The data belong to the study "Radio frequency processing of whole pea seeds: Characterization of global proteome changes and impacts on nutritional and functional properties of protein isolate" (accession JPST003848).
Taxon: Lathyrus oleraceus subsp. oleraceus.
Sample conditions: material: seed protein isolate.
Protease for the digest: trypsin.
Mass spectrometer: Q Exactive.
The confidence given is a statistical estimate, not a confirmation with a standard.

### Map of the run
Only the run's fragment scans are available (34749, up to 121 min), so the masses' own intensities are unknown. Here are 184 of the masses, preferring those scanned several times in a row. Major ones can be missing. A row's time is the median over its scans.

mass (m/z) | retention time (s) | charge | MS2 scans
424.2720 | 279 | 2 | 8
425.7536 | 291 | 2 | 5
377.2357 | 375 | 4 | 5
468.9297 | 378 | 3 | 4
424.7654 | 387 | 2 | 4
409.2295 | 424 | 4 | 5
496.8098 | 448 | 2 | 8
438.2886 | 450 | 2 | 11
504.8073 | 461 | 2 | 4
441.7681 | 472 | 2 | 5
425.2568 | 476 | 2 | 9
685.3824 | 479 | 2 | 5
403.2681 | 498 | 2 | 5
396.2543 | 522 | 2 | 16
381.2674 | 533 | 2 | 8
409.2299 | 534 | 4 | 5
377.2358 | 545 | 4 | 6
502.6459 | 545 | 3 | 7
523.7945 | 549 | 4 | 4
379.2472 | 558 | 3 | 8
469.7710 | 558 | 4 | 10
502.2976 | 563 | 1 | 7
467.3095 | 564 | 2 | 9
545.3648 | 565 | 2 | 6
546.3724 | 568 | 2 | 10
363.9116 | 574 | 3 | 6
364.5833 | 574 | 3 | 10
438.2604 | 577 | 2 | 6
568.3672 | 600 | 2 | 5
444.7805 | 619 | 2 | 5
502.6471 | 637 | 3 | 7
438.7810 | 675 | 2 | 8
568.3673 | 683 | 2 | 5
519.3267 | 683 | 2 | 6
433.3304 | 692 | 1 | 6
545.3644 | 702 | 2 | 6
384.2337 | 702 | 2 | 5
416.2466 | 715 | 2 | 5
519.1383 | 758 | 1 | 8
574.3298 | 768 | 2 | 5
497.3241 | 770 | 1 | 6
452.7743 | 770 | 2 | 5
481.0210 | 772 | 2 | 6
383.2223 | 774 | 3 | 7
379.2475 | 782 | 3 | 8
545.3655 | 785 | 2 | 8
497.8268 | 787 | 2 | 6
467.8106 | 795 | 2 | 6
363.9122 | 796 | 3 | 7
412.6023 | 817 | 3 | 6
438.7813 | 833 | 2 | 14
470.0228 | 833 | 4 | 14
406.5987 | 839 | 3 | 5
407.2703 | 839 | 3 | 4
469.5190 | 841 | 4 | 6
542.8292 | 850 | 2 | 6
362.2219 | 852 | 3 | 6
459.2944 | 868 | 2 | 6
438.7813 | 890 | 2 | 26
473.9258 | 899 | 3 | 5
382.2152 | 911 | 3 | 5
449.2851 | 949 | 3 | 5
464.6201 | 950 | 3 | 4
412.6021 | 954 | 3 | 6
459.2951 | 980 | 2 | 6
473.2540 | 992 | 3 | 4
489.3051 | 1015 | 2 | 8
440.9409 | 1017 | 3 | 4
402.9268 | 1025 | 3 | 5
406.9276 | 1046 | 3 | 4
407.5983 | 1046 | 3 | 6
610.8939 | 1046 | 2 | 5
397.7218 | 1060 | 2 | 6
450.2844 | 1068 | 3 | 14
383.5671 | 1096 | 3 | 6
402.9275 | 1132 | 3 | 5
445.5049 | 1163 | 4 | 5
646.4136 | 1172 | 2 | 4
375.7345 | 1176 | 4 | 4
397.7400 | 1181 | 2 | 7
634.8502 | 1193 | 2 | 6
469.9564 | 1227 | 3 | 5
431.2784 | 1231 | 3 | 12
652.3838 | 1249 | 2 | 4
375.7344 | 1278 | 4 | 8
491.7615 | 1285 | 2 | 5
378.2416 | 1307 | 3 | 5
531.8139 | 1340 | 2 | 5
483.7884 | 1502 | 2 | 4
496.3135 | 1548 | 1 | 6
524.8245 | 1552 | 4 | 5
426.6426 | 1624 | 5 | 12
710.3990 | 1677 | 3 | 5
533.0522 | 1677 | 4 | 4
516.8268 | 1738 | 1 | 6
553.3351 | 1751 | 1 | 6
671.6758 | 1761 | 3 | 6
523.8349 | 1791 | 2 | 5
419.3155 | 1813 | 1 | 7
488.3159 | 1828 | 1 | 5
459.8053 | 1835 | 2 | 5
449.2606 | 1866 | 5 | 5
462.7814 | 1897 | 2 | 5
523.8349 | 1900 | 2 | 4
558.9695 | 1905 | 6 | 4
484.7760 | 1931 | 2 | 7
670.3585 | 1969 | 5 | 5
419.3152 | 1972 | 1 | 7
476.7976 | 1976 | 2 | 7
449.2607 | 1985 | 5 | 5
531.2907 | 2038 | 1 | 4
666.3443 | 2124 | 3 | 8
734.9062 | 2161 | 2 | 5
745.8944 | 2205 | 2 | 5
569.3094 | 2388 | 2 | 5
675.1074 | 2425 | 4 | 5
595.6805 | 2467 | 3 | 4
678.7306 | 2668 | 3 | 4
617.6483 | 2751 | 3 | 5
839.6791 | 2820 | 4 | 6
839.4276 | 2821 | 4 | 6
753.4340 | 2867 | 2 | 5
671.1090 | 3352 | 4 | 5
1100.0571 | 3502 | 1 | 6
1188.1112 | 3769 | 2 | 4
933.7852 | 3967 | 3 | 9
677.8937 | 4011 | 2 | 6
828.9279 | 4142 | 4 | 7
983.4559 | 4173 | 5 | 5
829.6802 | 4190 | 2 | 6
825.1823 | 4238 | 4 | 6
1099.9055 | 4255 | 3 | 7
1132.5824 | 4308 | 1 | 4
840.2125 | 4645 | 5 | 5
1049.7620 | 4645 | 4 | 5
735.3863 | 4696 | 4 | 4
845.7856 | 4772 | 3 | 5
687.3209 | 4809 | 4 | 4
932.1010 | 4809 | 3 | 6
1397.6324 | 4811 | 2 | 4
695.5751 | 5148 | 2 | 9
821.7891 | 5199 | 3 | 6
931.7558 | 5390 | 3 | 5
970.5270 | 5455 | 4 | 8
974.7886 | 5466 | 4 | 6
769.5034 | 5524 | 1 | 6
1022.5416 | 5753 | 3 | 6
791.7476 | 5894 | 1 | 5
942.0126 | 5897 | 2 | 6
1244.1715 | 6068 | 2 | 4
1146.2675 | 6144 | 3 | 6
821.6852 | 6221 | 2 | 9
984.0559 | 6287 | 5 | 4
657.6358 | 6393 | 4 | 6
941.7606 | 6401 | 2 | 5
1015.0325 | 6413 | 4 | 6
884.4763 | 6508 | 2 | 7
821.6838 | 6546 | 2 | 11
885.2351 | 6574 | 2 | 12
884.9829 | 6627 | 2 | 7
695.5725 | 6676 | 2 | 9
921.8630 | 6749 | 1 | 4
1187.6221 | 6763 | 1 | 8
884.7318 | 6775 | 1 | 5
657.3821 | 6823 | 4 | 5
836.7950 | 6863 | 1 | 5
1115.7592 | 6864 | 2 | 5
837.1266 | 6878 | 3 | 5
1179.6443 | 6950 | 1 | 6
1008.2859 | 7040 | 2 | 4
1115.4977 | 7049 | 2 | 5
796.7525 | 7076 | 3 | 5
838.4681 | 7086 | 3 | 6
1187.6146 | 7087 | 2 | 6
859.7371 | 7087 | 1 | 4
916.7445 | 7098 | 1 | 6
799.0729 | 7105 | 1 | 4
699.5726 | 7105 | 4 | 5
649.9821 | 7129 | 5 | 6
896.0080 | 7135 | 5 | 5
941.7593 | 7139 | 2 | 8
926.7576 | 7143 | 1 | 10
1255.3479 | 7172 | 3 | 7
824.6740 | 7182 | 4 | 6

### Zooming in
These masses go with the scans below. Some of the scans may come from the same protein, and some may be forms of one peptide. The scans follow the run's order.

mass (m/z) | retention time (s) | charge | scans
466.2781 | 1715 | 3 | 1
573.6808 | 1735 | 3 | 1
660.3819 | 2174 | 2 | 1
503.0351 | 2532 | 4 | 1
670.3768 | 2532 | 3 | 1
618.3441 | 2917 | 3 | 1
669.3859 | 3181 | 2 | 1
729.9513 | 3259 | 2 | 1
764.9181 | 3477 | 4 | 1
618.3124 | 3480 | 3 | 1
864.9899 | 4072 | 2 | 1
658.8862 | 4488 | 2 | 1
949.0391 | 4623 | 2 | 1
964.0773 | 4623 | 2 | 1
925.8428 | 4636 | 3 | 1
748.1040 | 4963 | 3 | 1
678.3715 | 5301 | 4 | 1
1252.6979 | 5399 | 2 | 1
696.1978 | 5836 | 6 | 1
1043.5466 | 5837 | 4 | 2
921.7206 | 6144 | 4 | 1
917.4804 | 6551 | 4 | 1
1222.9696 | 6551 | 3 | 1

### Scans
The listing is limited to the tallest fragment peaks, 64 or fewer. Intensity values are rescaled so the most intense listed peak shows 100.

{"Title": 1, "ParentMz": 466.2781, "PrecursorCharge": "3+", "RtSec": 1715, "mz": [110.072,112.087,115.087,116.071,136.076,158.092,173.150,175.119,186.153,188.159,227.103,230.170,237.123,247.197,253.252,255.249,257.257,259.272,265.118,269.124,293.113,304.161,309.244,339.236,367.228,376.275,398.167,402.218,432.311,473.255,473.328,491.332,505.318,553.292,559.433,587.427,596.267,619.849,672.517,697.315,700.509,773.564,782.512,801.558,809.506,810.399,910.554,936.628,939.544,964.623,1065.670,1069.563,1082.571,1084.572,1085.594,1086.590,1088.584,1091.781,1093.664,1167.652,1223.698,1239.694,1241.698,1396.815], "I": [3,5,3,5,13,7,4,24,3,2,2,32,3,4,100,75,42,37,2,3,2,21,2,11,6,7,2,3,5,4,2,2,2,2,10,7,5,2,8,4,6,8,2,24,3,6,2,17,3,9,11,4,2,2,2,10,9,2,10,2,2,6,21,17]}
Sequence: [TMT6plex]-K[TMT6plex]LTYEER
Conf.: secure
Other contenders: -
Source protein: 60S ribosomal protein L5 (KIW84_045387, A0A9D5AU47)
Peaks accounted for: R-NH3 immonium at 112.087 | Y immonium at 136.076 | y1-NH3 at 158.092 | y1 at 175.119 | whole tag at 230.170 | y2 at 304.161 | a1 at 559.433 | b1 at 587.427 | y4 at 596.267 | a2 at 672.517 | y5 at 697.315 | b2 at 700.509 | a3 at 773.564 | b3 at 801.558 | y6 at 810.399 | a4 at 936.628 | b4 at 964.623 | a5 at 1065.670 | b5 at 1093.664 | prec at 1396.815

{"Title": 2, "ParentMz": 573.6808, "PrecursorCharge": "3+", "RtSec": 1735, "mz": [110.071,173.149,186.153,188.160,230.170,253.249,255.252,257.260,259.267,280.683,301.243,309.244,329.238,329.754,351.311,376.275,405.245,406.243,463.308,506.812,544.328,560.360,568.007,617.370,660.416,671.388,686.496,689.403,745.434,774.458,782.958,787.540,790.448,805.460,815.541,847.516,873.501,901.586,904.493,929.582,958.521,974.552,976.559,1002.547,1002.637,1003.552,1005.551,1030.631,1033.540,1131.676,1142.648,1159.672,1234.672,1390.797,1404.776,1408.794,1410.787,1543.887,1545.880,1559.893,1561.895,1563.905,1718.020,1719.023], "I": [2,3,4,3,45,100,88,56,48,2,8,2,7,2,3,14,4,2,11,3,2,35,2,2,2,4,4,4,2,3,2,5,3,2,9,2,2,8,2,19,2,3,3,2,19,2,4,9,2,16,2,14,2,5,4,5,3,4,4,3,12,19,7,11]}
Sequence: [TMT6plex]-VK[TMT6plex]ENTEPSK[TMT6plex]
Conf.: secure
Other contenders: -
Source protein: Stress-response A/B barrel domain-containing protein (KIW84_040625, A0A9D4X7K7)
Peaks accounted for: whole tag at 230.170 | y3²⁺ at 280.683 | a1 at 301.243 | b1 at 329.238 | y1 at 376.275 | y2 at 463.308 | b5-H2O²⁺ at 506.812 | y3 at 560.360 | prec-NH3³⁺ at 568.007 | y4-H2O at 671.388 | b2 at 686.496 | y4 at 689.403 | a3 at 787.540 | y5 at 790.448 | b3 at 815.541 | a4 at 901.586 | y6 at 904.493 | b4 at 929.582 | a5 at 1002.637 | b5 at 1030.631 | y7 at 1033.540 | a6 at 1131.676 | b6-NH3 at 1142.648 | b6 at 1159.672 | y8 at 1390.797 | prec at 1719.023

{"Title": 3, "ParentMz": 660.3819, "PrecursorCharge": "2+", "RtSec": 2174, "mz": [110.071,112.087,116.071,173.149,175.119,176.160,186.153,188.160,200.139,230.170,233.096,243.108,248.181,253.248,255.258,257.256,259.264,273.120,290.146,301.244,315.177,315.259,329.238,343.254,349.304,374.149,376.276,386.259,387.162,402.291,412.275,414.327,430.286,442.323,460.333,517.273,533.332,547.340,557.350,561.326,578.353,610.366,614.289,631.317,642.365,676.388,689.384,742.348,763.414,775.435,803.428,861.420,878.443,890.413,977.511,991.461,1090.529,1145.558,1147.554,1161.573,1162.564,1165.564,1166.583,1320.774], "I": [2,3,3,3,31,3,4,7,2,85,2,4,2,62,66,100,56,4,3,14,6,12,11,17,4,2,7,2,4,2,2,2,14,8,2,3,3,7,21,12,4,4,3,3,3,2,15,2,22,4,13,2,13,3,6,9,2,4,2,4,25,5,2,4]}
Sequence: unidentified
Several fragments fit a peptide of similar m/z: [TMT6plex]-VTMQNLNDR, charge 2, m/z 660.35; its peaks: y1 at 175.119 | y2 at 290.146 | b2 at 430.286 | y4 at 517.273 | b3 at 561.326 | y5 at 631.317 | b4 at 689.384 | b5 at 803.428 | y7 at 890.413 | y8 at 991.461

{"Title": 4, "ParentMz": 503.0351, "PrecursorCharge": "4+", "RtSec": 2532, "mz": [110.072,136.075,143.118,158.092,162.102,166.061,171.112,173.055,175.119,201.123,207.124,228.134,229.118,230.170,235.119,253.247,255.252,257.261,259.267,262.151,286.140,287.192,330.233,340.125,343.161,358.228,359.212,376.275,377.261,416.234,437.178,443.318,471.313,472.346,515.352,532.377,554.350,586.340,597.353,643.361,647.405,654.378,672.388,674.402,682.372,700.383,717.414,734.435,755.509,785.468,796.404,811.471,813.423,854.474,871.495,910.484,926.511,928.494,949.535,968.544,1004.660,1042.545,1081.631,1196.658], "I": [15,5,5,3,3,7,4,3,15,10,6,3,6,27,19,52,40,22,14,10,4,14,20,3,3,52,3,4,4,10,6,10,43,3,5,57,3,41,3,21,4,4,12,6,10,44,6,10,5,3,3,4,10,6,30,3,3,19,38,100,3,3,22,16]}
Sequence: [TMT6plex]-GALDGGLDIPHSDK[TMT6plex]R
Conf.: secure
Other contenders: -
Source protein: 60S ribosomal protein L5 (KIW84_045387, A0A9D5AU47)
Peaks accounted for: H immonium at 110.072 | internal-GL-CO at 143.118 | y1-NH3 at 158.092 | internal-GL at 171.112 | internal-DG at 173.055 | y1 at 175.119 | internal-LD-CO at 201.123 | internal-PH-CO at 207.124 | internal-GGL at 228.134 | internal-LD at 229.118 | whole tag at 230.170 | internal-PH at 235.119 | internal-LDG at 286.140 | b1 at 287.192 | a2 at 330.233 | internal-HSD at 340.125 | internal-LDGG at 343.161 | b2 at 358.228 | y4-NH3²⁺ at 359.212 | internal-PHSD at 437.178 | a3 at 443.318 | b3 at 471.313 | y2-NH3 at 515.352 | y2 at 532.377 | b4 at 586.340 | b5 at 643.361 | y3 at 647.405 | a6 at 672.388 | b6-H2O at 682.372 | b6 at 700.383 | y4-NH3 at 717.414 | y4 at 734.435 | y5-NH3 at 854.474 | y5 at 871.495 | b8-H2O at 910.484 | b8 at 928.494 | y6 at 968.544 | y7 at 1081.631 | y8 at 1196.658

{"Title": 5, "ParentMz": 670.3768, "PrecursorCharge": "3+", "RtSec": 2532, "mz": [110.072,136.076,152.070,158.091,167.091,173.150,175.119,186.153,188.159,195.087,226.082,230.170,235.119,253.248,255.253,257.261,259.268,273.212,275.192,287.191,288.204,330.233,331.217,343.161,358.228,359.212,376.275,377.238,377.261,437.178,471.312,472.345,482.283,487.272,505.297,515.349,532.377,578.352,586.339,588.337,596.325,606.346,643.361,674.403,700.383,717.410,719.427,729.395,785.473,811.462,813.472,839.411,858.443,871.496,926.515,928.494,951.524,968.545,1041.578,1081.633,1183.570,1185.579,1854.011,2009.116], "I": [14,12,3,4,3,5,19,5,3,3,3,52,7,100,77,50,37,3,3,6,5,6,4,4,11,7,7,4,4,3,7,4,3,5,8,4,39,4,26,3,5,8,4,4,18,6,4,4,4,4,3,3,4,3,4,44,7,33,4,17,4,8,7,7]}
The same neutral mass as scan 4, at another charge and at about the same time. The peaks in common include that scan's b5, b6, b8, y1, y2, y5, y6 and y7.
Sequence: [TMT6plex]-GALDGGLDIPHSDK[TMT6plex]R
Conf.: secure
Other contenders: -
Source protein: 60S ribosomal protein L5 (KIW84_045387, A0A9D5AU47)
Peaks accounted for: H immonium at 110.072 | y1-NH3 at 158.091 | y1 at 175.119 | whole tag at 230.170 | b1 at 287.191 | a2 at 330.233 | internal-LDGG at 343.161 | b2 at 358.228 | y4-NH3²⁺ at 359.212 | internal-PHSD at 437.178 | b3 at 471.312 | y2-NH3 at 515.349 | y2 at 532.377 | b4 at 586.339 | b5 at 643.361 | b6 at 700.383 | y4-NH3 at 717.410 | a7 at 785.473 | b7 at 813.472 | y5 at 871.496 | b8 at 928.494 | y6-NH3 at 951.524 | y6 at 968.545 | b9 at 1041.578 | y7 at 1081.633 | prec at 2009.116

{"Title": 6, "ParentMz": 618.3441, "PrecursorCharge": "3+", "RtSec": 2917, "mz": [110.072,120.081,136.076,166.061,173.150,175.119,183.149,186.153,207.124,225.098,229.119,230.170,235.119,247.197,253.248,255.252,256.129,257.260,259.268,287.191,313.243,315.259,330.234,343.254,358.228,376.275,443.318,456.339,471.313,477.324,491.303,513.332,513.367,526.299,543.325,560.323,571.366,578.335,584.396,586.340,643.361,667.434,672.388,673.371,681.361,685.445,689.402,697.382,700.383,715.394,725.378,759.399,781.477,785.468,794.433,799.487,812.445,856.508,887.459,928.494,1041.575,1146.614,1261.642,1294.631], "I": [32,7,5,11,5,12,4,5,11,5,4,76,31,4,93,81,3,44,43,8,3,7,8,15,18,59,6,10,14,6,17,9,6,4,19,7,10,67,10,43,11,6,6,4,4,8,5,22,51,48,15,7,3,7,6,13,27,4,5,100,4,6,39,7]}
Compared with scan 5, this peptide measures about 156.10 Da lighter. Recurring here: scan 5's b1, b2, b3, b4, b5, b6, b8 and b9. Shifted by that mass: that scan's y2 to 376.275 (y1 here), y5 to 715.394 (y4 here), y6 to 812.445 (y5 here).
Sequence: [TMT6plex]-GALDGGLDIPHSDK[TMT6plex]
Conf.: secure
Other contenders: -
Source protein: 60S ribosomal protein L5 (KIW84_045387, A0A9D5AU47)
Peaks accounted for: H immonium at 110.072 | internal-PH-CO at 207.124 | internal-HS at 225.098 | internal-LD at 229.119 | whole tag at 230.170 | internal-PH at 235.119 | b1 at 287.191 | a2 at 330.234 | b2 at 358.228 | y1 at 376.275 | a3 at 443.318 | b3 at 471.313 | y2 at 491.303 | y3-H2O at 560.323 | y3 at 578.335 | b4 at 586.340 | b5 at 643.361 | a6 at 672.388 | y4-H2O at 697.382 | b6 at 700.383 | y4 at 715.394 | y5-H2O at 794.433 | y5 at 812.445 | b8 at 928.494 | b9 at 1041.575

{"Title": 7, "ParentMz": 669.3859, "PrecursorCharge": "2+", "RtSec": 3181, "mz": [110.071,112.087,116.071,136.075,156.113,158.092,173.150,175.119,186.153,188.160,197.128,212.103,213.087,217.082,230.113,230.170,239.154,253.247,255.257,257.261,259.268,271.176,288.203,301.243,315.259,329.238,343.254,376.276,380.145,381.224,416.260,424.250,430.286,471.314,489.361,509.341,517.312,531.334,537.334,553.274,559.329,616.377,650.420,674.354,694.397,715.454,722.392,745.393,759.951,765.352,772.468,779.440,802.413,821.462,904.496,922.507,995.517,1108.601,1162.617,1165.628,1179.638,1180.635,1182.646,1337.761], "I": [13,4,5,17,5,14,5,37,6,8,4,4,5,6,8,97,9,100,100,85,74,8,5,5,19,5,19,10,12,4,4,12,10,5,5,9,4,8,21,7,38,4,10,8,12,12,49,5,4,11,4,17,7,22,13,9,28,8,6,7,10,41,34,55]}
Sequence: [TMT6plex]-ISEYVTQLR
Conf.: secure
Other contenders: -
Source protein: Ferritin (KIW84_076769, A0A9D4W0Q4)
Peaks accounted for: R-NH3 immonium at 112.087 | Y immonium at 136.075 | y1-NH3 at 158.092 | y1 at 175.119 | whole tag at 230.170 | y2-NH3 at 271.176 | y2 at 288.203 | a1 at 315.259 | b1 at 343.254 | internal-SEY at 380.145 | y3 at 416.260 | b2 at 430.286 | y4 at 517.312 | a3 at 531.334 | b3 at 559.329 | y5 at 616.377 | a4 at 694.397 | b4 at 722.392 | y6 at 779.440 | b5 at 821.462 | b6-H2O at 904.496 | b6 at 922.507 | y8 at 995.517 | prec at 1337.761

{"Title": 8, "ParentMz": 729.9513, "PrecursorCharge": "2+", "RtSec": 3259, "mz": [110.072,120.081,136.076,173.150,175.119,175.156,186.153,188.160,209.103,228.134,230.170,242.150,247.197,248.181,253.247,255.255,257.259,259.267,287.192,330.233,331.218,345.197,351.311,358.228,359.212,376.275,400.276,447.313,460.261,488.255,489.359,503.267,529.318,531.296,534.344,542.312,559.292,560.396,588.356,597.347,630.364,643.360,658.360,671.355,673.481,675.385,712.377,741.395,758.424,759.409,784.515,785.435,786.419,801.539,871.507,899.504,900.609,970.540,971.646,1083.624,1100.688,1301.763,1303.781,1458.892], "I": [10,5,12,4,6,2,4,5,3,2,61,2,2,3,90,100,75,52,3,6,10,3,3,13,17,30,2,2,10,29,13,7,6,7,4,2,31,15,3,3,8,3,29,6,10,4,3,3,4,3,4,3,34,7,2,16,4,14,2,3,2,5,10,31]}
Sequence: [TMT6plex]-EEAVQLALK[TMT6plex]
Conf.: secure
Other contenders: -
Source protein: Proteasome subunit alpha type (KIW84_024936, A0A9D4YI37)
Peaks accounted for: whole tag at 230.170 | a1 at 331.218 | b1 at 359.212 | y1 at 376.275 | a2 at 460.261 | b2 at 488.255 | y2 at 489.359 | a3 at 531.296 | b3 at 559.292 | y3 at 560.396 | a4 at 630.364 | b4 at 658.360 | y4 at 673.481 | a5 at 758.424 | y5-NH3 at 784.515 | b5 at 786.419 | y5 at 801.539 | a6 at 871.507 | b6 at 899.504 | y6 at 900.609 | b7 at 970.540 | y7 at 971.646 | b8 at 1083.624 | y8 at 1100.688 | prec at 1458.892

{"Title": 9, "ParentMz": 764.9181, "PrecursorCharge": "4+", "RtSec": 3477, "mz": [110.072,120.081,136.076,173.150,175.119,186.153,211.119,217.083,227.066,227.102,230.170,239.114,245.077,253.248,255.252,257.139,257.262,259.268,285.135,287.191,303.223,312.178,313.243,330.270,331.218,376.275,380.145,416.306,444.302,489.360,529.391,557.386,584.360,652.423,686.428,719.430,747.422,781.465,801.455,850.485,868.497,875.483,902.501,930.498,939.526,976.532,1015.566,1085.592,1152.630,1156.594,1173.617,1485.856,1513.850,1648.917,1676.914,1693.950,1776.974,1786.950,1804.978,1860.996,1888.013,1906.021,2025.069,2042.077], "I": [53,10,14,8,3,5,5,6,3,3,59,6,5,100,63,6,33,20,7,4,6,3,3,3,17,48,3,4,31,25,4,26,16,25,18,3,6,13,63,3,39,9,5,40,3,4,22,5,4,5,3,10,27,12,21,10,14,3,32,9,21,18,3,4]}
Sequence: [TMT6plex]-TLIEDEPEK[TMT6plex]YQTHFSQYIK[TMT6plex]
Conf.: secure
Other contenders: -
Source protein: a variant or close relative of 60S ribosomal protein L5 (KIW84_045387, A0A9D5AU47)
Peaks accounted for: H immonium at 110.072 | F immonium at 120.081 | Y immonium at 136.076 | internal-TH-CO at 211.119 | internal-ED-CO at 217.083 | internal-ED-H2O at 227.066 | internal-EP at 227.102 | whole tag at 230.170 | internal-TH at 239.114 | internal-ED at 245.077 | internal-HF-CO at 257.139 | internal-HF at 285.135 | a1 at 303.223 | b1 at 331.218 | y1 at 376.275 | a2 at 416.306 | b2 at 444.302 | y2 at 489.360 | a3 at 529.391 | b3 at 557.386 | internal-PEK[TMT6plex] at 584.360 | y3 at 652.423 | b4 at 686.428 | internal-PEK[TMT6plex]Y at 747.422 | b5 at 801.455 | y5-NH3 at 850.485 | internal-PEK[TMT6plex]YQ at 875.483 | a6 at 902.501 | b6 at 930.498 | internal-PEK[TMT6plex]YQT at 976.532 | y12²⁺ at 1015.566 | b8 at 1156.594 | a9 at 1485.856 | b9 at 1513.850 | a10 at 1648.917 | b10 at 1676.914 | a11 at 1776.974 | b11-H2O at 1786.950 | b11 at 1804.978 | b12-H2O at 1888.013 | b12 at 1906.021 | b13-H2O at 2025.069

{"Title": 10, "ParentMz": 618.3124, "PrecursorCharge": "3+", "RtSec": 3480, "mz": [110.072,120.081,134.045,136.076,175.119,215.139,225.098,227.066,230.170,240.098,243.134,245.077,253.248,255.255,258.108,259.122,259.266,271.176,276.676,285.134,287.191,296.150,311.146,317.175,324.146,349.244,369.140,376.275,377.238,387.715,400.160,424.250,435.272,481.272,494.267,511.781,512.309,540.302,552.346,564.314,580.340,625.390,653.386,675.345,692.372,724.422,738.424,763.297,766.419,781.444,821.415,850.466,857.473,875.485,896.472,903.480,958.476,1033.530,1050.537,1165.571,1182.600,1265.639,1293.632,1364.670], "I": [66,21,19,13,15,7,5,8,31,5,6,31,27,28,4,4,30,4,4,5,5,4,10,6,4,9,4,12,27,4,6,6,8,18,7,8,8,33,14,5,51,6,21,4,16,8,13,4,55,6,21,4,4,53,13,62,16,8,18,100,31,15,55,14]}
Sequence: [TMT6plex]-GHGVWHFDQALLED
Conf.: secure
Other contenders: -
Source protein: Ferritin (KIW84_076769, A0A9D4W0Q4)
Peaks accounted for: H immonium at 110.072 | F immonium at 120.081 | y1 at 134.045 | internal-LE-CO at 215.139 | whole tag at 230.170 | internal-LE at 243.134 | y2-H2O at 245.077 | internal-HF at 285.134 | b1 at 287.191 | internal-WH-CO at 296.150 | internal-WH at 324.146 | internal-HFD at 400.160 | b2 at 424.250 | b3 at 481.272 | a4 at 552.346 | b4 at 580.340 | a5 at 738.424 | b5 at 766.419 | a6 at 875.485 | b6 at 903.480 | b8 at 1165.571 | a9 at 1265.639 | b9 at 1293.632 | b10 at 1364.670

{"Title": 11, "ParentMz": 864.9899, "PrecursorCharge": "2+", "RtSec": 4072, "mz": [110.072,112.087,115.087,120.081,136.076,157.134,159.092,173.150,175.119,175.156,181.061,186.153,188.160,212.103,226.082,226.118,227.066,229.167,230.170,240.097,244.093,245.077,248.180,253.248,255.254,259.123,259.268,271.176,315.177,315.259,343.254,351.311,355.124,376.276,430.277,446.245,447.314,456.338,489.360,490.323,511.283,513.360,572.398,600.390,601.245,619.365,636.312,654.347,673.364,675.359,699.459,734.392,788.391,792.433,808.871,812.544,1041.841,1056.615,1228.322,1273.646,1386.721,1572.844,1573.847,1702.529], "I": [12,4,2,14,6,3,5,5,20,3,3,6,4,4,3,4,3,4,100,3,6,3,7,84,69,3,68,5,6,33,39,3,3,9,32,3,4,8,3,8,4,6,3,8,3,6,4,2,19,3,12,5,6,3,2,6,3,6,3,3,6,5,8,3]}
Sequence: [TMT6plex]-LLGSVLEDQDAALR
Conf.: secure
Other contenders: -
Source protein: Uncharacterized protein (KIW84_058243, A0A9D5AP37)
Peaks accounted for: R-NH3 immonium at 112.087 | y1 at 175.119 | whole tag at 230.170 | y2-NH3 at 271.176 | a1 at 315.259 | b1 at 343.254 | y4 at 430.277 | b2 at 456.338 | b3 at 513.360 | a4 at 572.398 | b4 at 600.390 | y6 at 673.364 | b5 at 699.459 | y7 at 788.391 | b6 at 812.544 | b8 at 1056.615 | y12 at 1273.646 | y13 at 1386.721

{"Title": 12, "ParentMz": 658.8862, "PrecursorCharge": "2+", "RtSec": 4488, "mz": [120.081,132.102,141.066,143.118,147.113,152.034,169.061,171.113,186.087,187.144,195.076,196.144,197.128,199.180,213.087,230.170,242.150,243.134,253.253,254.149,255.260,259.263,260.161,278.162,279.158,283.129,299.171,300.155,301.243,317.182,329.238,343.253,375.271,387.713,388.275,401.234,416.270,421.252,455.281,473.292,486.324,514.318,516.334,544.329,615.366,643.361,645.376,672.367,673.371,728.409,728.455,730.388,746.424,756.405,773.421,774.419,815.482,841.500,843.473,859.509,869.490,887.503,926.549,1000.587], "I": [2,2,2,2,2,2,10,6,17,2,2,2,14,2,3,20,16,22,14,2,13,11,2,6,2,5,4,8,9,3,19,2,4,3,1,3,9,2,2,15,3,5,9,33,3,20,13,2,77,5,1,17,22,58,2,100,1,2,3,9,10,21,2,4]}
Sequence: [TMT6plex]-VSGAETILGQI
Conf.: secure
Other contenders: -
Source protein: Glutaredoxin-dependent peroxiredoxin (prx, Q6KBB1)
Peaks accounted for: y1 at 132.102 | internal-LG-CO at 143.118 | internal-LG at 171.113 | internal-GQ at 186.087 | whole tag at 230.170 | y2-H2O at 242.150 | y2-NH3 at 243.134 | y2 at 260.161 | y3-H2O at 299.171 | y3-NH3 at 300.155 | a1 at 301.243 | y3 at 317.182 | b1 at 329.238 | a2 at 388.275 | b2 at 416.270 | b3-H2O at 455.281 | b3 at 473.292 | a4 at 516.334 | b4 at 544.329 | a5 at 645.376 | b5 at 673.371 | a6 at 746.424 | b6-H2O at 756.405 | b6 at 774.419 | a7 at 859.509 | b7-H2O at 869.490 | b7 at 887.503 | b8 at 1000.587

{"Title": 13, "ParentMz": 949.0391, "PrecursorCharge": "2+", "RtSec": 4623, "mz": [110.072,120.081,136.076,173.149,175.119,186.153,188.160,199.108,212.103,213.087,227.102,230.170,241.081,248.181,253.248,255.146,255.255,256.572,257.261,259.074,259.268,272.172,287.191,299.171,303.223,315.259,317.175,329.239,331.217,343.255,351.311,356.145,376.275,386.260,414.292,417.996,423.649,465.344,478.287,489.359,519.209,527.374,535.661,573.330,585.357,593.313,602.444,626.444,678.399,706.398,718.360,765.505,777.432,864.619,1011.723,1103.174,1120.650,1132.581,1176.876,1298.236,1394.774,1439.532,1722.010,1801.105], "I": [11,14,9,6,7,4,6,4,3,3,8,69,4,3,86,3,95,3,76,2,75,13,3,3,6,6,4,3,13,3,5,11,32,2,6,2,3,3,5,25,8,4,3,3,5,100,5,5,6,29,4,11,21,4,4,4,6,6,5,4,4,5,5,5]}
Sequence: [TMT6plex]-TFDLAPEEYILK[TMT6plex]
Conf.: secure
Other contenders: -
Source protein: Aspartic proteinase (KIW84_040157, A0A9D4X9E6)
Peaks accounted for: F immonium at 120.081 | Y immonium at 136.076 | whole tag at 230.170 | a1 at 303.223 | b1 at 331.217 | internal-PEE at 356.145 | y1 at 376.275 | b2 at 478.287 | y2 at 489.359 | internal-PEEY at 519.209 | b3 at 593.313 | y3 at 602.444 | a4 at 678.399 | b4 at 706.398 | y4 at 765.505 | b5 at 777.432 | y7 at 1120.650 | b8 at 1132.581

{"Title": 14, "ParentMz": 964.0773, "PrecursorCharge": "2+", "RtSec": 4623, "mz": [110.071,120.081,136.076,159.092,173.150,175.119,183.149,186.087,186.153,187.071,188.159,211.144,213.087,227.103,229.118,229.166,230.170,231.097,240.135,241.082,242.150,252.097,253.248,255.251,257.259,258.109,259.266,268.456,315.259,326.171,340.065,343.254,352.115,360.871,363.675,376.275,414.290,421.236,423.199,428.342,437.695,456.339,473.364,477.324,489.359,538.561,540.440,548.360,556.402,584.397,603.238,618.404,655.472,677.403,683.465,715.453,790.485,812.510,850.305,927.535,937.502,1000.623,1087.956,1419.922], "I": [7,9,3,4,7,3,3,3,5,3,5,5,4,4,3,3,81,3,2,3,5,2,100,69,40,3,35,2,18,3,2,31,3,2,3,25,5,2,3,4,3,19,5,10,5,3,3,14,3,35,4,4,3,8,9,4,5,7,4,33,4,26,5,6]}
Sequence: [TMT6plex]-LLQVEDPLLEATK[TMT6plex]
Conf.: secure
Other contenders: -
Source protein: Uncharacterized protein (KIW84_058243, A0A9D5AP37)
Peaks accounted for: whole tag at 230.170 | a1 at 315.259 | internal-DPL at 326.171 | b1 at 343.254 | y1 at 376.275 | a2 at 428.342 | b2 at 456.339 | y2 at 477.324 | y3 at 548.360 | a3 at 556.402 | b3 at 584.397 | a4 at 655.472 | y4 at 677.403 | b4 at 683.465 | y5 at 790.485 | b5 at 812.510 | b6 at 927.535 | y7 at 1000.623

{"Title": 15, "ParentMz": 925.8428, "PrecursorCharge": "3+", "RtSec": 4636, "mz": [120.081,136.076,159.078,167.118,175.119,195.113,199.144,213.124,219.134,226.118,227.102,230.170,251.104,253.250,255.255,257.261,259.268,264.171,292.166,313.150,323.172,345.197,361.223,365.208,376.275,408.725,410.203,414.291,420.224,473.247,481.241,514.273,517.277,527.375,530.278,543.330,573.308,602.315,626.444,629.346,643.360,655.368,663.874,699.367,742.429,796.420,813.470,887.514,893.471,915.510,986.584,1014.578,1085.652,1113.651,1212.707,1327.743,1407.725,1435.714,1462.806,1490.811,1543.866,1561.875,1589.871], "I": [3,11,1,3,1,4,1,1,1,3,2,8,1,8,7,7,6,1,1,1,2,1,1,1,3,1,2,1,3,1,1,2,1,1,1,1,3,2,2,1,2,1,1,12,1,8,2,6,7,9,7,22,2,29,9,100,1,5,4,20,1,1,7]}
Sequence: [TMT6plex]-DRVESVVVVDYVVPPPPPPQSASL
Conf.: secure
Other contenders: -
Source protein: Stress-response A/B barrel domain-containing protein (KIW84_040625, A0A9D4X7K7)
Peaks accounted for: Y immonium at 136.076 | internal-SA at 159.078 | internal-PP-CO at 167.118 | internal-PP at 195.113 | internal-VV at 199.144 | y2 at 219.134 | internal-PQ at 226.118 | whole tag at 230.170 | internal-PPP at 292.166 | internal-PQS at 313.150 | internal-PPQ at 323.172 | b1 at 345.197 | b4²⁺ at 365.208 | b5²⁺ at 408.725 | internal-PPQS at 410.203 | internal-PPPQ at 420.224 | internal-PPQSA at 481.241 | internal-PPPPQ at 517.277 | y6 at 602.315 | b10-H2O²⁺ at 655.368 | y7 at 699.367 | y8 at 796.420 | a6 at 887.514 | y9 at 893.471 | b6 at 915.510 | a7 at 986.584 | b7 at 1014.578 | a8 at 1085.652 | b8 at 1113.651 | b9 at 1212.707 | b10 at 1327.743 | a11 at 1462.806 | b11 at 1490.811 | a12 at 1561.875 | b12 at 1589.871

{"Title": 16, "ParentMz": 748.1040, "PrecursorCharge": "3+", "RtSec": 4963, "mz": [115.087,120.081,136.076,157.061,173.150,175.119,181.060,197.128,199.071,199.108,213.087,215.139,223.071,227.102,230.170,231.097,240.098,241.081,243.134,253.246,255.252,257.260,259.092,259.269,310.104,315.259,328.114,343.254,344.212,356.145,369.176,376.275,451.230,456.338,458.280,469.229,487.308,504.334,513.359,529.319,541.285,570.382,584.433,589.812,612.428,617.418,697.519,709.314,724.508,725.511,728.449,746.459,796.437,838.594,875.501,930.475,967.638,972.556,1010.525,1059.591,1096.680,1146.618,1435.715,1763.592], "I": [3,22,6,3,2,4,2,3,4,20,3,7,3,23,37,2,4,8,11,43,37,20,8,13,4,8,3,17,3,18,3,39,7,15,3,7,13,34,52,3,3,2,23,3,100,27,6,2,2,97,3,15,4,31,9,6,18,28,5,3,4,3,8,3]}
Sequence: [TMT6plex]-LLGVILEESSPEELQK[TMT6plex]
Conf.: secure
Other contenders: -
Source protein: Peroxisome assembly protein 22 (KIW84_057376, A0A9D4X341)
Peaks accounted for: internal-PE-CO at 199.108 | internal-LE-CO at 215.139 | internal-PE at 227.102 | whole tag at 230.170 | internal-EE-CO at 231.097 | internal-EE-H2O at 241.081 | internal-LE at 243.134 | internal-EE at 259.092 | a1 at 315.259 | b1 at 343.254 | internal-PEE at 356.145 | y1 at 376.275 | b2 at 456.338 | internal-PEEL at 469.229 | y2-NH3 at 487.308 | y2 at 504.334 | b3 at 513.359 | a4 at 584.433 | b4 at 612.428 | y3 at 617.418 | a5 at 697.519 | b5 at 725.511 | y4-H2O at 728.449 | y4 at 746.459 | b6 at 838.594 | y5 at 875.501 | b7 at 967.638 | y6 at 972.556 | y7 at 1059.591 | b8 at 1096.680 | y8 at 1146.618

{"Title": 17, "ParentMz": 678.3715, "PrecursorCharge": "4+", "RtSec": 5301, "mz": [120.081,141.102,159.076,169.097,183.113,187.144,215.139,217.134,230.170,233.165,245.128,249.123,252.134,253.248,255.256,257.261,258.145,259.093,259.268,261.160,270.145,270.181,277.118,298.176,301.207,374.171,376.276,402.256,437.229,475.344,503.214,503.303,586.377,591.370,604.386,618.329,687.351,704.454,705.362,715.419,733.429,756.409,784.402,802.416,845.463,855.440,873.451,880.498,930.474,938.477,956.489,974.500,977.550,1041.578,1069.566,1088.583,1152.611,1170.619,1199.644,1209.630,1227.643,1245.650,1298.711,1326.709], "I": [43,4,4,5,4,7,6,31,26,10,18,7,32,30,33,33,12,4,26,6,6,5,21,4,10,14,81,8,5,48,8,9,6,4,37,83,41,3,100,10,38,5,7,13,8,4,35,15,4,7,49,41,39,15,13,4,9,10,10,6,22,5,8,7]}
Sequence: [TMT6plex]-ATTDSPATLTGVIFEPFEEVK[TMT6plex]
Conf.: secure
Other contenders: -
Source protein: Ferritin (KIW84_076769, A0A9D4W0Q4)
Peaks accounted for: F immonium at 120.081 | internal-PA-CO at 141.102 | internal-TG at 159.076 | internal-PA at 169.097 | internal-TL-CO at 187.144 | internal-TL at 215.139 | internal-PF-CO at 217.134 | whole tag at 230.170 | internal-IF-CO at 233.165 | internal-PF at 245.128 | internal-FE-CO at 249.123 | internal-PAT-H2O at 252.134 | internal-TGV at 258.145 | internal-EE at 259.093 | internal-IF at 261.160 | internal-PAT at 270.145 | internal-GVI at 270.181 | internal-FE at 277.118 | b1 at 301.207 | internal-FEP at 374.171 | y1 at 376.276 | b2 at 402.256 | y2 at 475.344 | internal-EPFE at 503.214 | b3 at 503.303 | y3-H2O at 586.377 | y3 at 604.386 | b4 at 618.329 | b5-H2O at 687.351 | b5 at 705.362 | y4-H2O at 715.419 | y4 at 733.429 | b6-H2O at 784.402 | b6 at 802.416 | b7-H2O at 855.440 | b7 at 873.451 | y5 at 880.498 | b8-H2O at 956.489 | b8 at 974.500 | y6 at 977.550 | b9-H2O at 1069.566 | y7-H2O at 1088.583 | b10-H2O at 1170.619 | b11-H2O at 1227.643 | b11 at 1245.650 | b12-H2O at 1326.709

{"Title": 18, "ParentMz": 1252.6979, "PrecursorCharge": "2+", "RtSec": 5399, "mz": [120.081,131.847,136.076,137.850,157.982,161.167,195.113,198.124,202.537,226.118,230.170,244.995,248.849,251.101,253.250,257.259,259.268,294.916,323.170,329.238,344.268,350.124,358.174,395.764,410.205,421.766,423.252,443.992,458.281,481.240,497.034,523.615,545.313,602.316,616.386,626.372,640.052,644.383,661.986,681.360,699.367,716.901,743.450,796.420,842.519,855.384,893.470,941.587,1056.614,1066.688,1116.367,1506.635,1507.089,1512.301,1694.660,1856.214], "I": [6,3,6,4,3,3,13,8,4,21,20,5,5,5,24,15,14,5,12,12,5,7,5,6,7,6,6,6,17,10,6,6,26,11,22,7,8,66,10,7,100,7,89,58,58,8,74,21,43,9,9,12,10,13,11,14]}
Compared with scan 15, this peptide measures about 271.13 Da lighter. Shared peaks include scan 15's y6, y7, y8 and y9. Shifted by that mass: scan 15's b6 to 644.383 (b4 here), b7 to 743.450 (b5 here), b8 to 842.519 (b6 here), b9 to 941.587 (b7 here), b10 to 1056.614 (b8 here).
Sequence: [TMT6plex]-VESVVVVDYVVPPPPPPQSASL
Conf.: secure
Other contenders: -
Source protein: Stress-response A/B barrel domain-containing protein (KIW84_040625, A0A9D4X7K7)
Peaks accounted for: Y immonium at 136.076 | internal-PP at 195.113 | internal-PQ-CO at 198.124 | internal-PQ at 226.118 | whole tag at 230.170 | internal-PPQ at 323.170 | b1 at 329.238 | internal-PPQS at 410.205 | b2 at 458.281 | internal-PPQSA at 481.240 | b3 at 545.313 | y6 at 602.316 | a4 at 616.386 | b4-H2O at 626.372 | b4 at 644.383 | y7-H2O at 681.360 | y7 at 699.367 | b5 at 743.450 | y8 at 796.420 | b6 at 842.519 | y9 at 893.470 | b7 at 941.587 | b8 at 1056.614

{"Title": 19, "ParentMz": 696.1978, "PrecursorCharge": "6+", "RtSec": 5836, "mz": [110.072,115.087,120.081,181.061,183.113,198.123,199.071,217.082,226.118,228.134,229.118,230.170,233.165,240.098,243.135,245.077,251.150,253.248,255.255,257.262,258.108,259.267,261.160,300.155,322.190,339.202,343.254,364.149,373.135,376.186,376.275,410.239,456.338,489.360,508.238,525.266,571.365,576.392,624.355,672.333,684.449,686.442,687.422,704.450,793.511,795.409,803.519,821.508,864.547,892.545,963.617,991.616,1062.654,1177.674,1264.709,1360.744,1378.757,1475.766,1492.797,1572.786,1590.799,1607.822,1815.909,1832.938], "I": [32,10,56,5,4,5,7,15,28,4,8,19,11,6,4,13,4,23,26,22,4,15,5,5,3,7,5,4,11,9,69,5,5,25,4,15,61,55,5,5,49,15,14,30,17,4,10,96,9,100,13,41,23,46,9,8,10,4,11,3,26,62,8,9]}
Sequence: [TMT6plex]-LLN[Deamidated]LHAVADSNNDPQLADFIESEFLDEQVQSIK[TMT6plex]
Conf.: secure
Other contenders: -
Source protein: Ferritin (KIW84_076769, A0A9D4W0Q4)
Peaks accounted for: H immonium at 110.072 | F immonium at 120.081 | internal-PQ-CO at 198.123 | internal-ES-H2O at 199.071 | internal-ES at 217.082 | internal-PQ at 226.118 | internal-QV at 228.134 | internal-LN[Deamidated] at 229.118 | whole tag at 230.170 | internal-FI-CO at 233.165 | internal-EQ-H2O at 240.098 | internal-IE at 243.135 | internal-DE at 245.077 | internal-LH at 251.150 | internal-EQ at 258.108 | internal-FI at 261.160 | internal-LAD at 300.155 | internal-LHA at 322.190 | internal-PQL at 339.202 | b1 at 343.254 | internal-SEF at 364.149 | internal-DEQ at 373.135 | internal-DFI at 376.186 | y1 at 376.275 | internal-PQLA at 410.239 | b2 at 456.338 | y2 at 489.360 | internal-PQLAD at 525.266 | b3 at 571.365 | y3 at 576.392 | internal-PQLADF at 672.333 | b4 at 684.449 | y4-H2O at 686.442 | y4-NH3 at 687.422 | y4 at 704.450 | a5 at 793.511 | b13-H2O²⁺ at 795.409 | y5 at 803.519 | b5 at 821.508 | a6 at 864.547 | b6 at 892.545 | a7 at 963.617 | b7 at 991.616 | b8 at 1062.654 | b9 at 1177.674 | b10 at 1264.709 | b11-H2O at 1360.744 | b11 at 1378.757 | b12-NH3 at 1475.766 | b12 at 1492.797 | b13-NH3 at 1590.799 | b13 at 1607.822 | b15-NH3 at 1815.909 | b15 at 1832.938

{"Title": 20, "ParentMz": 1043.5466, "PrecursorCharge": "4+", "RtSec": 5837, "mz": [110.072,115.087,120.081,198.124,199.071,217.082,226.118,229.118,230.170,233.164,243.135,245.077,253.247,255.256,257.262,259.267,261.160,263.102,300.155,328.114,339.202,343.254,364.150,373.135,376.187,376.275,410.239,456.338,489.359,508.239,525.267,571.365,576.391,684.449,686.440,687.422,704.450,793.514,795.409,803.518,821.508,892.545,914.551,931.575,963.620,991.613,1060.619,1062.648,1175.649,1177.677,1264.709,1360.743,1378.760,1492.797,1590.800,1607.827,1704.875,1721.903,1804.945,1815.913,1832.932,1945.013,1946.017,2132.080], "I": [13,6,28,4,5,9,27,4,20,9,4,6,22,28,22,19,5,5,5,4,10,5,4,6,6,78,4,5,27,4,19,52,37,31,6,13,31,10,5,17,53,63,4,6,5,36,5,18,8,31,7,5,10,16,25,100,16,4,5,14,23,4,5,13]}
Compared with scan 19, the neutral mass is about 0.99 Da lighter. Recurring here: that scan's b1, b2, y1, y2, y3, y4 and y5.
Sequence: [TMT6plex]-LLNLHAVADSNNDPQLADFIESEFLDEQVQSIK[TMT6plex]
Conf.: probable
Other contenders: -
Source protein: Ferritin (KIW84_076769, A0A9D4W0Q4)
Peaks accounted for: H immonium at 110.072 | F immonium at 120.081 | whole tag at 230.170 | internal-LAD at 300.155 | internal-PQL at 339.202 | b1 at 343.254 | internal-SEF at 364.150 | internal-DEQ at 373.135 | internal-DFI at 376.187 | y1 at 376.275 | internal-PQLA at 410.239 | b2 at 456.338 | y2 at 489.359 | internal-PQLAD at 525.267 | y3 at 576.391 | y4-H2O at 686.440 | y4-NH3 at 687.422 | y4 at 704.450 | b13-NH3²⁺ at 795.409 | y5 at 803.518 | y6-NH3 at 914.551 | y6 at 931.575 | y7 at 1060.619 | y8 at 1175.649 | b11-NH3 at 1360.743

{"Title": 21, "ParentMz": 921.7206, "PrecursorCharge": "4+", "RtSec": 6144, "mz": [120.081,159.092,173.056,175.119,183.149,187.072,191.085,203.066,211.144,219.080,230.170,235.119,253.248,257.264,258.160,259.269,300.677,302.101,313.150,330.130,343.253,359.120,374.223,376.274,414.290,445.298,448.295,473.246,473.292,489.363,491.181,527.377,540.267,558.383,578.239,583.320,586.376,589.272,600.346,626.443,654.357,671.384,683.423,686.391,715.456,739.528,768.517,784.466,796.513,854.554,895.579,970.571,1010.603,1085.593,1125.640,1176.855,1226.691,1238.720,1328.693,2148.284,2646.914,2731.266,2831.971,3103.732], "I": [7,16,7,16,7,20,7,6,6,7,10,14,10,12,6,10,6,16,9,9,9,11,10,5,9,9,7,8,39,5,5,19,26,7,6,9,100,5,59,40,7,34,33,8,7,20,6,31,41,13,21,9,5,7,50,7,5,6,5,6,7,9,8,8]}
Sequence: [TMT6plex]-GSVLPIVDDIM[Oxidation]AVDWVADDVN[Deamidated]GADSVLAPGSAIR
Conf.: probable
Other contenders: -
Source protein: Stress-response A/B barrel domain-containing protein (KIW84_040625, A0A9D4X7K7)
Peaks accounted for: W immonium at 159.092 | internal-N[Deamidated]G at 173.056 | y1 at 175.119 | internal-LP-CO at 183.149 | internal-AD at 187.072 | internal-M[Oxidation]A-CO at 191.085 | internal-DS at 203.066 | internal-LP at 211.144 | internal-M[Oxidation]A at 219.080 | whole tag at 230.170 | y6²⁺ at 300.677 | internal-ADD at 302.101 | internal-APGS at 313.150 | internal-VDD at 330.130 | internal-N[Deamidated]GAD at 359.120 | b2 at 374.223 | a3 at 445.298 | b3 at 473.292 | internal-DDIM[Oxidation] at 491.181 | internal-PIVDD at 540.267 | a4 at 558.383 | y6-NH3 at 583.320 | b4 at 586.376 | y6 at 600.346 | y7-NH3 at 654.357 | y7 at 671.384 | b5 at 683.423 | a6 at 768.517 | y8 at 784.466 | b6 at 796.513 | b7 at 895.579 | y10 at 970.571 | b8 at 1010.603 | y11 at 1085.593 | b9 at 1125.640 | b10 at 1238.720

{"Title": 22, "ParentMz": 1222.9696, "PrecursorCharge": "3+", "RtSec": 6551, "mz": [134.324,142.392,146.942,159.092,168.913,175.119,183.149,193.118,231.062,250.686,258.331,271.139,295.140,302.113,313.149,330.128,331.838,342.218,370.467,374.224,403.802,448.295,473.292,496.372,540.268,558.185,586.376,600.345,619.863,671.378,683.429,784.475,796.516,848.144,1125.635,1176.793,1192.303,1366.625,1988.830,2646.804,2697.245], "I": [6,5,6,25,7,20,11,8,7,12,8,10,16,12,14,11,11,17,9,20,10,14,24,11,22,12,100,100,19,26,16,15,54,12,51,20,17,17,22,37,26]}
Compared with scan 21, this peptide measures about 16.97 Da lighter. The peaks in common include scan 21's b4, b5, b6, b9, y1, y6, y7 and y8.
Sequence: [TMT6plex]-GSVLPIVDDIMAVDWVADDVNGADSVLAPGSAIR
Conf.: probable
Other contenders: -
Source protein: Stress-response A/B barrel domain-containing protein (KIW84_040625, A0A9D4X7K7)
Peaks accounted for: W immonium at 159.092 | y1 at 175.119 | internal-DD at 231.062 | internal-VNG at 271.139 | internal-DW at 302.113 | internal-APGS at 313.149 | internal-VDD at 330.128 | b2 at 374.224 | b3 at 473.292 | internal-PIVDD at 540.268 | b4 at 586.376 | y6 at 600.345 | y7 at 671.378 | b5 at 683.429 | y8 at 784.475 | b6 at 796.516 | b9 at 1125.635

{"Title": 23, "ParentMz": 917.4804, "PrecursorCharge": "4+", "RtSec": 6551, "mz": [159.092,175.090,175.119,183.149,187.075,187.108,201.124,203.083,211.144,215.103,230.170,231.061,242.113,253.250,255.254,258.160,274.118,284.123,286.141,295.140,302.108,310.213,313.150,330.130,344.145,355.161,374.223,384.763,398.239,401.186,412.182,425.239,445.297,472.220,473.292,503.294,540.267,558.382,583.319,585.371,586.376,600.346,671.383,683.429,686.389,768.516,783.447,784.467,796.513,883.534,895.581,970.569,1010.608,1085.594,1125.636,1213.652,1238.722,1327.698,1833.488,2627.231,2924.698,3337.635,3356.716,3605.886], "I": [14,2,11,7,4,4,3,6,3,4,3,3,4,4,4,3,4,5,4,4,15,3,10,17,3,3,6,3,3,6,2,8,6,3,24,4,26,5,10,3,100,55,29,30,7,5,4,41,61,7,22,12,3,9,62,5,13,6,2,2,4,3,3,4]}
The same neutral mass as scan 22, at another charge and at about the same time. Shared peaks include scan 22's b4, b5, b6, b9, y1, y6, y7 and y8.
Sequence: [TMT6plex]-GSVLPIVDDIMAVDWVADDVNGADSVLAPGSAIR
Conf.: secure
Other contenders: -
Source protein: Stress-response A/B barrel domain-containing protein (KIW84_040625, A0A9D4X7K7)
Peaks accounted for: W immonium at 159.092 | internal-MA-CO at 175.090 | y1 at 175.119 | internal-LP-CO at 183.149 | internal-SV at 187.108 | internal-MA at 203.083 | internal-LP at 211.144 | internal-VD at 215.103 | whole tag at 230.170 | internal-DD at 231.061 | internal-PGS at 242.113 | internal-AVD at 286.141 | internal-VLP at 310.213 | internal-APGS at 313.150 | internal-VDD at 330.130 | internal-DDI at 344.145 | b2 at 374.223 | internal-PIVD at 425.239 | a3 at 445.297 | internal-AVDW at 472.220 | b3 at 473.292 | y5 at 503.294 | internal-PIVDD at 540.267 | a4 at 558.382 | y6-NH3 at 583.319 | b4 at 586.376 | y6 at 600.346 | y7 at 671.383 | b5 at 683.429 | a6 at 768.516 | y8 at 784.467 | b6 at 796.513 | y9 at 883.534 | b7 at 895.581 | y10 at 970.569 | b8 at 1010.608 | y11 at 1085.594 | b9 at 1125.636 | y13 at 1213.652 | b10 at 1238.722 | y14 at 1327.698

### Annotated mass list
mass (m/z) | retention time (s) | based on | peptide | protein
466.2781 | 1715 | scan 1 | [TMT6plex]-K[TMT6plex]LTYEER | 60S ribosomal protein L5 (A0A9D5AU47)
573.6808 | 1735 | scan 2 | [TMT6plex]-VK[TMT6plex]ENTEPSK[TMT6plex] | Stress-response A/B barrel domain-containing protein (A0A9D4X7K7)
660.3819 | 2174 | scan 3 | unknown | -
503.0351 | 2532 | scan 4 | [TMT6plex]-GALDGGLDIPHSDK[TMT6plex]R | 60S ribosomal protein L5 (A0A9D5AU47)
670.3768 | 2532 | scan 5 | [TMT6plex]-GALDGGLDIPHSDK[TMT6plex]R | 60S ribosomal protein L5 (A0A9D5AU47)
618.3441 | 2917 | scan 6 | [TMT6plex]-GALDGGLDIPHSDK[TMT6plex] | 60S ribosomal protein L5 (A0A9D5AU47)
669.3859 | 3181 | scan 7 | [TMT6plex]-ISEYVTQLR | Ferritin (A0A9D4W0Q4)
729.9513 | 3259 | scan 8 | [TMT6plex]-EEAVQLALK[TMT6plex] | Proteasome subunit alpha type (A0A9D4YI37)
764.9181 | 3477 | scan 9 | [TMT6plex]-TLIEDEPEK[TMT6plex]YQTHFSQYIK[TMT6plex] | a variant or close relative of 60S ribosomal protein L5 (A0A9D5AU47)
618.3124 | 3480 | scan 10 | [TMT6plex]-GHGVWHFDQALLED | Ferritin (A0A9D4W0Q4)
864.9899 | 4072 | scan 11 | [TMT6plex]-LLGSVLEDQDAALR | Uncharacterized protein (A0A9D5AP37)
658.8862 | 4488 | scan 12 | [TMT6plex]-VSGAETILGQI | prx
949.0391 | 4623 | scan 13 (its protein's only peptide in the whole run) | [TMT6plex]-TFDLAPEEYILK[TMT6plex] | Aspartic proteinase (A0A9D4X9E6) (rests on one peptide)
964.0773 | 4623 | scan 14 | [TMT6plex]-LLQVEDPLLEATK[TMT6plex] | Uncharacterized protein (A0A9D5AP37)
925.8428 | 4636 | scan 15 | [TMT6plex]-DRVESVVVVDYVVPPPPPPQSASL | Stress-response A/B barrel domain-containing protein (A0A9D4X7K7)
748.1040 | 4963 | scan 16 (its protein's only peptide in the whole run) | [TMT6plex]-LLGVILEESSPEELQK[TMT6plex] | Peroxisome assembly protein 22 (A0A9D4X341) (rests on one peptide)
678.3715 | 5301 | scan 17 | [TMT6plex]-ATTDSPATLTGVIFEPFEEVK[TMT6plex] | Ferritin (A0A9D4W0Q4)
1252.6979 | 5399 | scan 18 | [TMT6plex]-VESVVVVDYVVPPPPPPQSASL | Stress-response A/B barrel domain-containing protein (A0A9D4X7K7)
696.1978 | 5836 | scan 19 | [TMT6plex]-LLN[Deamidated]LHAVADSNNDPQLADFIESEFLDEQVQSIK[TMT6plex] | Ferritin (A0A9D4W0Q4)
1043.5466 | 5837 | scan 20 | [TMT6plex]-LLNLHAVADSNNDPQLADFIESEFLDEQVQSIK[TMT6plex] | Ferritin (A0A9D4W0Q4)
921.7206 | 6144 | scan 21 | [TMT6plex]-GSVLPIVDDIM[Oxidation]AVDWVADDVN[Deamidated]GADSVLAPGSAIR | Stress-response A/B barrel domain-containing protein (A0A9D4X7K7)
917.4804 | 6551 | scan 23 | [TMT6plex]-GSVLPIVDDIMAVDWVADDVNGADSVLAPGSAIR | Stress-response A/B barrel domain-containing protein (A0A9D4X7K7)
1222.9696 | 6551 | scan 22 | [TMT6plex]-GSVLPIVDDIMAVDWVADDVNGADSVLAPGSAIR | Stress-response A/B barrel domain-containing protein (A0A9D4X7K7)

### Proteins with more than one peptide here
- Scans 1, 4, 5, 6 and 9: 4 peptides of 60S ribosomal protein L5 (KIW84_045387, A0A9D5AU47) or of its close relatives.
- Scans 2, 15, 18, 21, 22 and 23: 4 peptides of Stress-response A/B barrel domain-containing protein (KIW84_040625, A0A9D4X7K7). These scans cover residues 56-64, 128-161 and 240-263 of its 263 residues.
- Scans 7, 10, 17, 19 and 20: 4 peptides of Ferritin (KIW84_076769, A0A9D4W0Q4). These scans cover residues 46-66, 190-222, 224-232 and 237-250 of its 250 residues.
- Scans 11 and 14: 2 peptides of Uncharacterized protein (KIW84_058243, A0A9D5AP37). These scans cover residues 697-709 and 873-886 of its 952 residues.